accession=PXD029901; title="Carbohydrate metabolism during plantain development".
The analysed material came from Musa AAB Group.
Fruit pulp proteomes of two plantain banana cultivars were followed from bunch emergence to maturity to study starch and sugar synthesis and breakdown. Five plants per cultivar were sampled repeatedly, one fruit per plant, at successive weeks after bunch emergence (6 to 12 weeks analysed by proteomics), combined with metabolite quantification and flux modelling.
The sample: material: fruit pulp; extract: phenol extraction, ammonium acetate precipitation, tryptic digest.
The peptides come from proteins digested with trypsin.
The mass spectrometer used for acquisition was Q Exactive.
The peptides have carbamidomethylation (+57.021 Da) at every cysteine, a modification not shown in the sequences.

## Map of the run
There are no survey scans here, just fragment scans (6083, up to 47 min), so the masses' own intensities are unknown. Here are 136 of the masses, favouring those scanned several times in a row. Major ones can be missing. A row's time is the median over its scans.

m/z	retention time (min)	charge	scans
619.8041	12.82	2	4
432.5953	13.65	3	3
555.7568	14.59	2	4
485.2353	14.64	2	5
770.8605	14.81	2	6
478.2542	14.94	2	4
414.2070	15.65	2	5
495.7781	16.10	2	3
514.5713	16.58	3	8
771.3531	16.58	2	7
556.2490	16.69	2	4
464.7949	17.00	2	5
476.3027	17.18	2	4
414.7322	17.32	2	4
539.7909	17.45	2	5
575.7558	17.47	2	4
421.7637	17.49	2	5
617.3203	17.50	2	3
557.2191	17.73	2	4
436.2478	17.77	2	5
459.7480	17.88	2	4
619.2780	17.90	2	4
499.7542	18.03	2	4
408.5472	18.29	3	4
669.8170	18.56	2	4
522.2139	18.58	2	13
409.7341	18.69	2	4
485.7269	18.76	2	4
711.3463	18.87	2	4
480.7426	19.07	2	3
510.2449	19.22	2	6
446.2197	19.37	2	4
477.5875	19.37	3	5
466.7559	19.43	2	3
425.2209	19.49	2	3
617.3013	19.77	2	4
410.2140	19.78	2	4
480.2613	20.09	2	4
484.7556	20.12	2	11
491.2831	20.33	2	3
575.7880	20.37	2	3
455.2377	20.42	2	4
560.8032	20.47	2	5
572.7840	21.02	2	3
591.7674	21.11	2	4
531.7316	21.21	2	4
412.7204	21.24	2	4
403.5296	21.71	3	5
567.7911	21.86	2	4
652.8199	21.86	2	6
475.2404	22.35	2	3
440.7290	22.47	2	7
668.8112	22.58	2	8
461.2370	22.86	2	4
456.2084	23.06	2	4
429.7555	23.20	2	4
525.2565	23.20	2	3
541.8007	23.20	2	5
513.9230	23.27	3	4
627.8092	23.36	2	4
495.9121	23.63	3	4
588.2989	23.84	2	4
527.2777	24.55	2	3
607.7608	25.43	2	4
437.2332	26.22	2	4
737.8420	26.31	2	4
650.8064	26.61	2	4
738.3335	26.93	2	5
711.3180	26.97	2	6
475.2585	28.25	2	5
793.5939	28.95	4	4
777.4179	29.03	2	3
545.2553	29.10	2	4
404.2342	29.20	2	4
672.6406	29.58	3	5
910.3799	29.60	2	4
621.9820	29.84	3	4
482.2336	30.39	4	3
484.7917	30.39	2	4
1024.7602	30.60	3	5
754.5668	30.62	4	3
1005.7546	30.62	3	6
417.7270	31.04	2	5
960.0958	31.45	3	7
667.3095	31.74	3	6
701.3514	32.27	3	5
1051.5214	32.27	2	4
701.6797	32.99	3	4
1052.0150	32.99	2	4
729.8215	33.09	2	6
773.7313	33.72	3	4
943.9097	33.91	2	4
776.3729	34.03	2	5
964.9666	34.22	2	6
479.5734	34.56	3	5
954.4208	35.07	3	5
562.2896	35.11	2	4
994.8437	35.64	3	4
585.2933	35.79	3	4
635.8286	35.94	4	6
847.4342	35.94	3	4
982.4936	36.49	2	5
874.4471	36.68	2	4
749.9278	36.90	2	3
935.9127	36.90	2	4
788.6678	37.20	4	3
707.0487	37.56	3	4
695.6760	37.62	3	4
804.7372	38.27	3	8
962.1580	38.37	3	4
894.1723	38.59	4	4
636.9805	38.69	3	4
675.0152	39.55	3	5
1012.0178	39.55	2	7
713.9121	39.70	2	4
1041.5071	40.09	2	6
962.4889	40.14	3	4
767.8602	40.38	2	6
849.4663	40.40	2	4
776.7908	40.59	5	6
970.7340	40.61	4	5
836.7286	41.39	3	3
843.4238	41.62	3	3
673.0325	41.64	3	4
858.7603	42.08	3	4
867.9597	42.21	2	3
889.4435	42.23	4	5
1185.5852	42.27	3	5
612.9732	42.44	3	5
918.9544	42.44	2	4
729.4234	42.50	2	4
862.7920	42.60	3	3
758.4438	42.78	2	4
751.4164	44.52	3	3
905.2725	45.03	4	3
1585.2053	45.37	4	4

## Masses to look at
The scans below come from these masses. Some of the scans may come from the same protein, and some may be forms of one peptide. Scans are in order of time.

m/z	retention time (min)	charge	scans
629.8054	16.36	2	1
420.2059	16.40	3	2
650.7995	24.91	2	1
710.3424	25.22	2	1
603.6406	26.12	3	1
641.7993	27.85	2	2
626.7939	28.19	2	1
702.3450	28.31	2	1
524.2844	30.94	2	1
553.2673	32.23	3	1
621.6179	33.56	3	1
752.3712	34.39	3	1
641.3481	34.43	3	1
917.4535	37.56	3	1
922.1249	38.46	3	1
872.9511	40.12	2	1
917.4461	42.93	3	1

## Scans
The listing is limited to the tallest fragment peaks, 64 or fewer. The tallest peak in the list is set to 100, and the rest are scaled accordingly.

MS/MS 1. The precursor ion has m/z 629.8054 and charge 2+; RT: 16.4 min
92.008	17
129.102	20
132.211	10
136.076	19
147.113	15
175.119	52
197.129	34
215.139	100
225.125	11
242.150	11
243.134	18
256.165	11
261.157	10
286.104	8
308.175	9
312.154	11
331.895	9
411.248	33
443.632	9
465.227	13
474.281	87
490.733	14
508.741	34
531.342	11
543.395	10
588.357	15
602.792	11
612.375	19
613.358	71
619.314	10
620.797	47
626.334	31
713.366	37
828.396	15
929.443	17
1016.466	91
Shortlist:
- ELSTDSSQHVR, probability 99%
Peak annotations: {"175.119": "y1", "215.139": "a2", "225.125": "b2-H2O", "243.134": "b2", "312.154": "b3-H2O", "411.248": "y3", "465.227": "y8++", "508.741": "y9++", "620.797": "prec-H2O++", "626.334": "y5", "713.366": "y6", "828.396": "y7", "929.443": "y8", "1016.466": "y9"}

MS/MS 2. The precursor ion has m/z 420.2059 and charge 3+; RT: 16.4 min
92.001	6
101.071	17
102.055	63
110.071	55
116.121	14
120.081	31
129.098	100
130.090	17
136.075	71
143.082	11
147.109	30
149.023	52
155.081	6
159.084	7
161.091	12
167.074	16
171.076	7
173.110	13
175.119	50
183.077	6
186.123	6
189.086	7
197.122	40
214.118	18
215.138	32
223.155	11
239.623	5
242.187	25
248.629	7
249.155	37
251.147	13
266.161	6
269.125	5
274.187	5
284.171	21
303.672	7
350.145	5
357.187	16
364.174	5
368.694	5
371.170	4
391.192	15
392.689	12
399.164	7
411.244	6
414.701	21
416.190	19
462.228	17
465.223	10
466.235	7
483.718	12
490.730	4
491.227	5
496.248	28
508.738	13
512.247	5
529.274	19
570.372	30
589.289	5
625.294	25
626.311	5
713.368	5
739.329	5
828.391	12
The same neutral mass as scan 1, at another charge and at about the same time. Shared peaks include that scan's y1, y3, y6, y7, y8++ and y9++.
Shortlist:
- ELSTDSSQHVR, probability 99%
Peak annotations: {"101.071": "imm Q", "102.055": "a1", "110.071": "imm H", "175.119": "y1", "215.138": "a2", "274.187": "y2", "357.187": "y6++", "411.244": "y3", "414.701": "y7++", "465.223": "y8++", "508.738": "y9++", "713.368": "y6", "828.391": "y7"}

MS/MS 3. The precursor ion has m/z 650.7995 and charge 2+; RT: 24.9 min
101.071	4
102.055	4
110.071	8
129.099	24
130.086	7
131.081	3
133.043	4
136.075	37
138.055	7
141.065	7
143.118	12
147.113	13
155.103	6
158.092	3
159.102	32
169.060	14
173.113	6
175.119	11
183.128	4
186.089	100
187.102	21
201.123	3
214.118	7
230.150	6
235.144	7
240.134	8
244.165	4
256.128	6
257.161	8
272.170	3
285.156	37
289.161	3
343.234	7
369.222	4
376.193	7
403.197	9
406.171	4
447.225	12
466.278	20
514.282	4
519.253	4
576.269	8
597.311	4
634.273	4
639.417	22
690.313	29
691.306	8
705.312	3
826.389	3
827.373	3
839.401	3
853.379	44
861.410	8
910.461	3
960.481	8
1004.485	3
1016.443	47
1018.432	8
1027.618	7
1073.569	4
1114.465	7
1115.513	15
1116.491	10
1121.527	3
Shortlist:
- ANVYYNEASGGR, probability 99%
Peak annotations: {"102.055": "imm E", "136.075": "imm Y", "158.092": "a2", "169.060": "b2-NH3", "175.119": "y1", "186.089": "b2", "214.118": "int NV", "257.161": "a3", "285.156": "b3", "289.161": "y3", "376.193": "y4", "447.225": "y5", "576.269": "y6", "690.313": "y7", "853.379": "y8", "1016.443": "y9", "1115.513": "y10"}

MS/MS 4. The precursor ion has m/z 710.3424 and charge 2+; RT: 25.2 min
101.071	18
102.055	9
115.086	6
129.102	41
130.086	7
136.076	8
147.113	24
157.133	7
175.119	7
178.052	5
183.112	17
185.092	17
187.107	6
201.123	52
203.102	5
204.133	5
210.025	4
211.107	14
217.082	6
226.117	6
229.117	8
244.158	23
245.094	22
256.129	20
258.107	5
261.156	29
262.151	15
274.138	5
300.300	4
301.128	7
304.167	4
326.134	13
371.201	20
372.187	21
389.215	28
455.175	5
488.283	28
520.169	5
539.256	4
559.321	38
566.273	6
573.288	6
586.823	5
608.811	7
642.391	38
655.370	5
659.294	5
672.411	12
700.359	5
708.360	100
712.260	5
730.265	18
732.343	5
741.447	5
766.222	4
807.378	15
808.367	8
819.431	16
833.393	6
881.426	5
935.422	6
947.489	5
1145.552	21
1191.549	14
Shortlist:
- EVDEQM[Oxidation]IAVQNK, probability 99%
Peak annotations: {"101.071": "imm Q", "102.055": "a1", "129.102": "y1-H2O", "130.086": "y1-NH3", "147.113": "y1", "201.123": "a2", "211.107": "b2-H2O", "229.117": "b2", "261.156": "y2", "326.134": "b3-H2O", "371.201": "y3-H2O", "372.187": "y3-NH3", "389.215": "y3", "455.175": "b4-H2O", "488.283": "y4", "520.169": "int DEQM[Oxidation]", "559.321": "y5", "655.370": "y6-NH3", "672.411": "y6", "730.265": "b6-H2O", "819.431": "y7", "947.489": "y8", "1191.549": "y10"}

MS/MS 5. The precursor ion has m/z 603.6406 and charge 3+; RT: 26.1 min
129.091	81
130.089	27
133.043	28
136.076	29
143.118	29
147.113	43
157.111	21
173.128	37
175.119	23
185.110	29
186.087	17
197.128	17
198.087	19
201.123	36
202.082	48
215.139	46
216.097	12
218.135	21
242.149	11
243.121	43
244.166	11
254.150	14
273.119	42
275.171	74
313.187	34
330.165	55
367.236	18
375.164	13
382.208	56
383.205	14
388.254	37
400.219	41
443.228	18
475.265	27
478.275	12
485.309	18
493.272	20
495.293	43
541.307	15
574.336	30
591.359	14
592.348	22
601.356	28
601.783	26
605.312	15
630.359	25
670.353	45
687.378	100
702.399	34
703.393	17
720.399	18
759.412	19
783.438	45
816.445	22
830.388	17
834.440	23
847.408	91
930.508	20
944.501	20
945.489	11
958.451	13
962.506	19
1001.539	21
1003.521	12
Shortlist:
- EILHVQGGQCGNQIGAK, probability 99%
Peak annotations: {"133.043": "imm C(cam)", "147.113": "y1", "186.087": "int QG", "201.123": "y2-NH3", "215.139": "a2", "242.149": "int QI", "275.171": "y3", "388.254": "y4", "475.265": "b4-H2O", "478.275": "int LHVQ", "493.272": "b4", "574.336": "b5-H2O", "592.348": "b5", "630.359": "y6", "670.353": "y7-NH3", "687.378": "y7", "702.399": "b6-H2O", "720.399": "b6", "759.412": "b7-H2O", "816.445": "b8-H2O", "830.388": "y8-NH3", "834.440": "b8", "847.408": "y8", "944.501": "b9-H2O", "945.489": "b9-NH3", "958.451": "y9-NH3", "962.506": "b9"}

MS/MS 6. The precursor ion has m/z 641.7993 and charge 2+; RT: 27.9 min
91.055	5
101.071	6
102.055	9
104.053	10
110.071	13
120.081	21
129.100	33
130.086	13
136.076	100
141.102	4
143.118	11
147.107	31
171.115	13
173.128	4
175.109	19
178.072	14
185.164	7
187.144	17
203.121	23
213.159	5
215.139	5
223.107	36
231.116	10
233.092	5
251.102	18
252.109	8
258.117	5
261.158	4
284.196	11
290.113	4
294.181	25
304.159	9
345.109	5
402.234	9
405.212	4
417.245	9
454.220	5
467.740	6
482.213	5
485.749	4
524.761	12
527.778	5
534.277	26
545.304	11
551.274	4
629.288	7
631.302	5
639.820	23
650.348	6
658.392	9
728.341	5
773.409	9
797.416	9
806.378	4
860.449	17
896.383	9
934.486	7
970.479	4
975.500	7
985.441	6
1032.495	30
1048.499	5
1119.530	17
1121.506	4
Shortlist:
- YSGDSDLQLER, probability 99%
Peak annotations: {"101.071": "imm Q", "102.055": "imm E", "136.076": "imm Y", "223.107": "a2", "233.092": "b2-H2O", "251.102": "b2", "290.113": "b3-H2O", "304.159": "y2", "417.245": "y3", "545.304": "y4", "658.392": "y5", "773.409": "y6", "860.449": "y7", "1032.495": "y9", "1119.530": "y10"}

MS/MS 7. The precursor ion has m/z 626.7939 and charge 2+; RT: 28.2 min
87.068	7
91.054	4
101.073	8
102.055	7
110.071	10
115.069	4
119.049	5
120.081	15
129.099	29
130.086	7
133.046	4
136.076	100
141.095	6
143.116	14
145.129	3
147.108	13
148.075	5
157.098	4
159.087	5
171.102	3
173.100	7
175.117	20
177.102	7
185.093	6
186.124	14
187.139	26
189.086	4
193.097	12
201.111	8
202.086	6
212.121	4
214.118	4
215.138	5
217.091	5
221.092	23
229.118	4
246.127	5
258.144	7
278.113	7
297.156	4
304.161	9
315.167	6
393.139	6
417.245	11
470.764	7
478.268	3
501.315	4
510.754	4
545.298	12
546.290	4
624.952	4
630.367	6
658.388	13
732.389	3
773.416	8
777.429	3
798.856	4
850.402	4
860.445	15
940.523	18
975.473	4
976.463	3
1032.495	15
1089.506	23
Shortlist:
- YGGDSDLQLER, probability 99%
Peak annotations: {"102.055": "imm E", "136.076": "imm Y", "175.117": "y1", "193.097": "a2", "221.092": "b2", "229.118": "int DL", "278.113": "b3", "304.161": "y2", "393.139": "b4", "417.245": "y3", "545.298": "y4", "658.388": "y5", "773.416": "y6", "860.445": "y7", "975.473": "y8", "1032.495": "y9", "1089.506": "y10"}

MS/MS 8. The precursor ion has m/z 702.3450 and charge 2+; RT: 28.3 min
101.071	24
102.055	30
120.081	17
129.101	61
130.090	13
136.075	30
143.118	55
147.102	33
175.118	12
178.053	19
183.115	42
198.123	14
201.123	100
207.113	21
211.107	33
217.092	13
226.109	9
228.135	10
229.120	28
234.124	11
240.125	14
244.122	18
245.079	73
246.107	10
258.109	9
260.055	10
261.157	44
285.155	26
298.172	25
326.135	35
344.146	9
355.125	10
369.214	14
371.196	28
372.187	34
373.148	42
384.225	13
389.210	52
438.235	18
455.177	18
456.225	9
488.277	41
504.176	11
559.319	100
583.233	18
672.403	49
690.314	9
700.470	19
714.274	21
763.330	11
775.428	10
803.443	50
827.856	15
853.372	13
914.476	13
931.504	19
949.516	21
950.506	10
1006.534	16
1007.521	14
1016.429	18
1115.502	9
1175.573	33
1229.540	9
Relative to scan 4, the neutral mass is about 15.99 Da lighter. Recurring here: scan 4's b2, y2, y3, y4, y5 and y6. Moved by the same mass: scan 4's y7 to 803.443, y8 to 931.504, y10 to 1175.573.
Shortlist:
- EVDEQMIAVQNK, probability 99%
Peak annotations: {"101.071": "imm Q", "102.055": "a1", "129.101": "y1-H2O", "201.123": "a2", "211.107": "b2-H2O", "228.135": "int VQ", "229.120": "b2", "245.079": "int DE", "258.109": "int EQ", "261.157": "y2", "326.135": "b3-H2O", "344.146": "b3", "372.187": "y3-NH3", "389.210": "y3", "455.177": "b4-H2O", "488.277": "y4", "504.176": "int DEQM", "559.319": "y5", "583.233": "b5-H2O", "672.403": "y6", "714.274": "b6-H2O", "803.443": "y7", "914.476": "y8-NH3", "931.504": "y8", "1175.573": "y10"}

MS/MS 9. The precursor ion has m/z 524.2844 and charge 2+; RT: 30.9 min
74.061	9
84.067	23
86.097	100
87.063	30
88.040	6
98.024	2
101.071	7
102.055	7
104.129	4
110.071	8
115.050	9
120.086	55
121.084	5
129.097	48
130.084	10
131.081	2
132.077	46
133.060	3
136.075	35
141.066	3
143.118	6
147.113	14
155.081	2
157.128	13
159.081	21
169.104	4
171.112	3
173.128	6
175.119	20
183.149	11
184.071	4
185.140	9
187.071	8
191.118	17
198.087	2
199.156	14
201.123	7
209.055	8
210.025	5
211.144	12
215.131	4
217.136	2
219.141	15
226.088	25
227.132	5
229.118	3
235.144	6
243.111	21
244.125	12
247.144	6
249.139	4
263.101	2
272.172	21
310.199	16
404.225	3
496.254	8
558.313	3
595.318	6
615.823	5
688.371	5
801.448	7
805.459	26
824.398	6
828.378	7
Shortlist:
- NQPLVWYK, probability 95%
Peak annotations: {"86.097": "imm L/I", "101.071": "imm Q", "130.084": "y1-NH3", "136.075": "imm Y", "147.113": "y1", "243.111": "b2", "496.254": "y3", "595.318": "y4", "805.459": "y6"}

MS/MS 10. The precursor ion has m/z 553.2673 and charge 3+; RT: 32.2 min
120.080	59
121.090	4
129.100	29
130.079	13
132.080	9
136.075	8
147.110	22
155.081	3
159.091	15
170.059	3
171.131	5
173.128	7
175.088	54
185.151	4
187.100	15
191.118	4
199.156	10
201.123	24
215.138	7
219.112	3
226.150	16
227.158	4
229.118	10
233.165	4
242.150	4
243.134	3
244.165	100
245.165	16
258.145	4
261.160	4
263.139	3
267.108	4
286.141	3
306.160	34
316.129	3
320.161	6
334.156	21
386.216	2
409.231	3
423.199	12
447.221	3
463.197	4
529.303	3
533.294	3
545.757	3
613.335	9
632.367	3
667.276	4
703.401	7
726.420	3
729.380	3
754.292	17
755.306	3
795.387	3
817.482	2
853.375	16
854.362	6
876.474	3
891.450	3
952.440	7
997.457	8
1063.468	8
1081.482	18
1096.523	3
Shortlist:
- FWEVVSDEHGIDPK, probability 99%
Peak annotations: {"120.080": "imm F", "147.110": "y1", "159.091": "imm W", "244.165": "y2", "286.141": "int GID", "306.160": "a2", "334.156": "b2", "423.199": "int HGID", "463.197": "b3", "529.303": "y5", "795.387": "y7", "997.457": "y9", "1096.523": "y10"}

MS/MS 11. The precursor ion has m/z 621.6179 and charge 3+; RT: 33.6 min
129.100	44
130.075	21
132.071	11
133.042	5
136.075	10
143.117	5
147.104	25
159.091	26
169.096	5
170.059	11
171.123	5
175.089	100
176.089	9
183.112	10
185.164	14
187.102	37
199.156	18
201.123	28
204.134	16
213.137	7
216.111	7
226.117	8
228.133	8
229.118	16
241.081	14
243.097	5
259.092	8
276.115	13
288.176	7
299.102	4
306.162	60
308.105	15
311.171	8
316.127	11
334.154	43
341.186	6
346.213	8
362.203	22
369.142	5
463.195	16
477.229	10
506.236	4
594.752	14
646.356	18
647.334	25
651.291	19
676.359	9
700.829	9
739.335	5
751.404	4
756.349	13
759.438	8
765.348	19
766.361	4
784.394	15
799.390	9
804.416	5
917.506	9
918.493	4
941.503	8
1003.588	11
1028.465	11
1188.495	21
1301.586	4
Shortlist:
- FWEVICDEHGIDGTGK, probability 99%
Peak annotations: {"133.042": "imm C(cam)", "159.091": "imm W", "204.134": "y2", "306.162": "a2", "334.154": "b2", "362.203": "y4", "463.195": "b3", "477.229": "y5", "594.752": "y11++", "647.334": "y7", "651.291": "y12++", "700.829": "y13++", "756.349": "y14-H2O++", "765.348": "y14++", "784.394": "y8", "1028.465": "y10", "1188.495": "y11", "1301.586": "y12"}

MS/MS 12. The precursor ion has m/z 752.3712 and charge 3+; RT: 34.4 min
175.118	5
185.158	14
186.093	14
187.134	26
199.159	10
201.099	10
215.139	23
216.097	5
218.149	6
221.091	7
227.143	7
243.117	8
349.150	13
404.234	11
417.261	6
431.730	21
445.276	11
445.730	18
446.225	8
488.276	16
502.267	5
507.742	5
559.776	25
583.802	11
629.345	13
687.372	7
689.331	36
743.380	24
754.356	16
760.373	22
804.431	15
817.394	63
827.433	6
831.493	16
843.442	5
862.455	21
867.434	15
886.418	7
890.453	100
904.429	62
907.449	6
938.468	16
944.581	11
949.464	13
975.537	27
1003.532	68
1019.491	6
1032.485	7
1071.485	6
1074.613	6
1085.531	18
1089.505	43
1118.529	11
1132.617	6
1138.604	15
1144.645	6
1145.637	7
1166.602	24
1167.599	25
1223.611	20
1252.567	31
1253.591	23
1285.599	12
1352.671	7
Shortlist:
- IFRPDNFIYGQSGAGNNWAK, probability 99%
Peak annotations: {"216.097": "int QS", "218.149": "y2", "221.091": "int YG", "349.150": "int YGQ", "404.234": "y3", "417.261": "b3", "445.730": "b7++", "502.267": "b8++", "507.742": "y10-H2O++", "583.802": "b9++", "629.345": "b5", "689.331": "y6", "743.380": "b6", "760.373": "y7", "817.394": "y8", "862.455": "a7", "886.418": "y9-H2O", "890.453": "b7", "904.429": "y9", "975.537": "a8", "1003.532": "b8", "1019.491": "b18++", "1032.485": "y10", "1071.485": "y11-H2O", "1089.505": "y11", "1138.604": "a9", "1166.602": "b9", "1167.599": "b9 iso1", "1223.611": "b10", "1252.567": "y12"}

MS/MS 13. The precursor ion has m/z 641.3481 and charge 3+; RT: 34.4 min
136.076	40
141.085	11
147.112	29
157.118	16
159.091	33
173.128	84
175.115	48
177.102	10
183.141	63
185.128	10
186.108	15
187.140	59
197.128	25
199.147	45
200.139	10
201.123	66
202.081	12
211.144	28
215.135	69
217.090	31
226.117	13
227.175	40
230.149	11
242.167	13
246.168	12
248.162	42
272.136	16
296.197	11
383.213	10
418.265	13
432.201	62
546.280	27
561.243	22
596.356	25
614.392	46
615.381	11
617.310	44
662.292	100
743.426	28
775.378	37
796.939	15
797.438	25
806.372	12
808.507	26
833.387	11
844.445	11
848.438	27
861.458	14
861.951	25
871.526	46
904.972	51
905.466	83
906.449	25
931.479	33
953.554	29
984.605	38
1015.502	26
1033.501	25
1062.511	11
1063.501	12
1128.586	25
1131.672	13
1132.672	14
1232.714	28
Shortlist:
- ISESSWTFIKEPVGITK, probability 99%
Peak annotations: {"147.112": "y1", "159.091": "imm W", "173.128": "a2", "201.123": "b2", "230.149": "y2-H2O", "248.162": "y2", "418.265": "y4", "614.392": "y6", "743.426": "y7", "796.939": "y14++", "797.438": "y14++ iso1", "861.458": "y15++", "871.526": "y8", "904.972": "y16++", "905.466": "y16++ iso1", "984.605": "y9", "1033.501": "b9-H2O", "1131.672": "y10", "1132.672": "y10 iso1", "1232.714": "y11"}

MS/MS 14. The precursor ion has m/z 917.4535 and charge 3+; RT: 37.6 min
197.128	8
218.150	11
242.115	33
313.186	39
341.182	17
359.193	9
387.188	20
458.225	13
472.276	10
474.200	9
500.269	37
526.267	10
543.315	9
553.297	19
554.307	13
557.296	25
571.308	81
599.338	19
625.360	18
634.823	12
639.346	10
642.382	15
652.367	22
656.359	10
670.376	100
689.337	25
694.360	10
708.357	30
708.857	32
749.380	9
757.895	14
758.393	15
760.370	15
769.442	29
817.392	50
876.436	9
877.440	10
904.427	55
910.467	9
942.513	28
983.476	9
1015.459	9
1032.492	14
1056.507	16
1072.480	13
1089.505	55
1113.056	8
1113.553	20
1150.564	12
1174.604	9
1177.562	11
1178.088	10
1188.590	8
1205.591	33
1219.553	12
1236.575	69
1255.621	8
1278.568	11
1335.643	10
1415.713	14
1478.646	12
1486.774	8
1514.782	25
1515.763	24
Shortlist:
- SGPVGQIFRPDNFVFGQSGAGNNWAK, probability 99%
Peak annotations: {"197.128": "int PV", "218.150": "y2", "242.115": "b3", "313.186": "a4", "341.182": "b4", "474.200": "int PDNF", "526.267": "b6", "634.823": "b12++", "639.346": "b7", "689.337": "y6", "708.357": "b13++", "708.857": "b13++ iso1", "749.380": "b14-NH3++", "757.895": "b14++", "758.393": "b14++ iso1", "760.370": "y7", "817.392": "y8", "904.427": "y9", "942.513": "b9", "1015.459": "y10-NH3", "1032.492": "y10", "1056.507": "y19++", "1072.480": "y11-NH3", "1089.505": "y11", "1113.056": "y20++", "1113.553": "y20++ iso1", "1205.591": "y22++", "1219.553": "y12-NH3", "1236.575": "y12", "1335.643": "y13", "1415.713": "b13", "1486.774": "a14", "1514.782": "b14"}

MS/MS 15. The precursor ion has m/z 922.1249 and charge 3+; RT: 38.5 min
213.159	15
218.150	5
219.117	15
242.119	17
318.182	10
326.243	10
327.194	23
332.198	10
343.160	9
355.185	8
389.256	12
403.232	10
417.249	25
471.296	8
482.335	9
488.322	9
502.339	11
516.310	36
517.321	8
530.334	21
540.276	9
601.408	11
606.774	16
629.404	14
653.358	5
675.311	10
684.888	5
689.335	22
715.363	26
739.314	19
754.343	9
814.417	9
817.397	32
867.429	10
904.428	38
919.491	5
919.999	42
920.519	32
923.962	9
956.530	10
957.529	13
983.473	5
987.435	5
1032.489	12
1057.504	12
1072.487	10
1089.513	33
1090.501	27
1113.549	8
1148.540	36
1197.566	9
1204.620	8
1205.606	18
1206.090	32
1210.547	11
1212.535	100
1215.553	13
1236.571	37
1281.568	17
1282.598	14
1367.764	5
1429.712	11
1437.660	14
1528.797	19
Shortlist:
- SGPIGQIFRPDNFVFGQSGAGNNWAK, probability 90%
Peak annotations: {"218.150": "y2", "540.276": "b6", "653.358": "b7", "689.335": "y6", "715.363": "b13++", "817.397": "y8", "904.428": "y9", "956.530": "b9", "1032.489": "y10", "1072.487": "y11-NH3", "1089.513": "y11", "1205.606": "y22++", "1236.571": "y12", "1429.712": "b13", "1528.797": "b14"}

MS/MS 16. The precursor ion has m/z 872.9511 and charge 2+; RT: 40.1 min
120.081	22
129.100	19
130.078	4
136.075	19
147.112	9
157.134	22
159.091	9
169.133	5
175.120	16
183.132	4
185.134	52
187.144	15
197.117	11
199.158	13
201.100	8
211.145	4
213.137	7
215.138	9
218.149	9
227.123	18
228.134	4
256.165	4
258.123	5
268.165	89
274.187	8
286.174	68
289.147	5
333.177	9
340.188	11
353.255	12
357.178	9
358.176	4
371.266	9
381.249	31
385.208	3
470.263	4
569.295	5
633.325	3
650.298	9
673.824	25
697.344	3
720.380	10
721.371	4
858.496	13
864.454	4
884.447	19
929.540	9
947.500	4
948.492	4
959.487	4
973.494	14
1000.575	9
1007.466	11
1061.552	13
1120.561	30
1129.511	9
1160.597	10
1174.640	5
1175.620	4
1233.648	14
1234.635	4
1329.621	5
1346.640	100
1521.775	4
Shortlist:
- ALTIPELTQQMWDAK, probability 99%
Peak annotations: {"147.112": "y1", "157.134": "a2", "159.091": "imm W", "187.144": "int LT-CO", "211.145": "int IP", "215.138": "int LT", "218.149": "y2", "268.165": "b3-H2O", "286.174": "b3", "333.177": "y3", "340.188": "int IPE", "381.249": "b4-H2O", "569.295": "int PELTQ", "650.298": "y5", "673.824": "y11++", "721.371": "y12-H2O++", "1007.466": "y8", "1120.561": "y9", "1329.621": "y11-NH3", "1346.640": "y11"}
Another precursor seems to contribute: LDQLIYIPLPDEASR/2 at m/z 871.97, with y1 175.120, b3 357.178, b4 470.263, y8 884.447, y10 1160.597

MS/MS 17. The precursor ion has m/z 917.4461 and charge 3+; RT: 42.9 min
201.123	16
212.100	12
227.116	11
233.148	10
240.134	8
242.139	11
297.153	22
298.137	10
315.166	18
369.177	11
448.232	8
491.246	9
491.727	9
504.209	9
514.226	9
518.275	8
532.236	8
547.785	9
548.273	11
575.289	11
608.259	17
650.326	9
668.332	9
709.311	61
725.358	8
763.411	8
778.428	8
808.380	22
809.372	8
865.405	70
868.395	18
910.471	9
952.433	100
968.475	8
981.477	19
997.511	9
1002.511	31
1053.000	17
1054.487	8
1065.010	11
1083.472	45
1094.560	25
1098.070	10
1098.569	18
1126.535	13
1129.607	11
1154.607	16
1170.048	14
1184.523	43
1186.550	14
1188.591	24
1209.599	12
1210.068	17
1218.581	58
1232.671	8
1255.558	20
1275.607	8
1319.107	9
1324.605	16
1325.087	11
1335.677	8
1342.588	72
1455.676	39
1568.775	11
Shortlist:
- LSNPSFGDLNHLISATMSGVTCCLR, probability 90%
Peak annotations: {"201.123": "b2", "297.153": "b3-H2O", "298.137": "b3-NH3", "315.166": "b3", "448.232": "y3", "504.209": "int PSFGD", "608.259": "y4", "709.311": "y5", "808.380": "y6", "865.405": "y7", "952.433": "y8", "1053.000": "y19++", "1083.472": "y9", "1126.535": "y20++", "1170.048": "y21++", "1184.523": "y10", "1210.068": "y22-NH3++", "1218.581": "y22++", "1255.558": "y11", "1275.607": "y23++", "1319.107": "y24++", "1342.588": "y12", "1455.676": "y13"}

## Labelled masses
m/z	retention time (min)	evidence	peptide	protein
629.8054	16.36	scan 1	ELSTDSSQHVR	a variant or close relative of (wild Malaysian banana) hypothetical protein (A0A8D7FD19)
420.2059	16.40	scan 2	ELSTDSSQHVR	a variant or close relative of (wild Malaysian banana) hypothetical protein (A0A8D7FD19)
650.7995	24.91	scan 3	ANVYYNEASGGR	a variant or close relative of Tubulin beta chain (A0A804IFX1)
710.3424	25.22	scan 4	EVDEQM[Oxidation]IAVQNK	a variant or close relative of Tubulin beta chain (A0A804IFX1)
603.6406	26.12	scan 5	EILHVQGGQCGNQIGAK	Tubulin beta chain (A0A804IFX1)
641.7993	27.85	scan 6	YSGDSDLQLER	Tubulin beta chain (A0A804IFX1)
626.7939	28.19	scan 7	YGGDSDLQLER	a variant or close relative of Tubulin beta chain (A0A804IFX1)
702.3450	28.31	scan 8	EVDEQMIAVQNK	a variant or close relative of Tubulin beta chain (A0A804IFX1)
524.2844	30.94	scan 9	NQPLVWYK	Beta-galactosidase (A0A804IUJ0)
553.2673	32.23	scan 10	FWEVVSDEHGIDPK	a variant or close relative of Tubulin beta chain (A0A804IFX1)
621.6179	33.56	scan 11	FWEVICDEHGIDGTGK	Tubulin beta chain (A0A804IFX1)
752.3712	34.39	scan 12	IFRPDNFIYGQSGAGNNWAK	a variant or close relative of Tubulin beta chain (A0A804IFX1)
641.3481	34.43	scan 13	ISESSWTFIKEPVGITK	Beta-galactosidase (A0A804IUJ0)
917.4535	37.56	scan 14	SGPVGQIFRPDNFVFGQSGAGNNWAK	Tubulin beta chain (A0A804IFX1)
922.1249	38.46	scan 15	SGPIGQIFRPDNFVFGQSGAGNNWAK	a variant or close relative of Tubulin beta chain (A0A804IFX1)
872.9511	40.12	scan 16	ALTIPELTQQMWDAK	a variant or close relative of Tubulin beta chain (A0A804IFX1)
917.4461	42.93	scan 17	LSNPSFGDLNHLISATMSGVTCCLR	Tubulin beta chain (A0A804IFX1)

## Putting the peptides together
- Scans 3, 4, 5, 6, 7, 8, 10, 11, 12, 14, 15, 16 and 17: 12 peptides of Tubulin beta chain (GSMUA_193800.1, A0A804IFX1, Musa acuminata) or of its close relatives.
- Scans 9 and 13: 2 peptides of Beta-galactosidase (GSMUA_133500.1, A0A804IUJ0, Musa acuminata). These scans cover residues 458-474 and 640-647 of its 861 residues.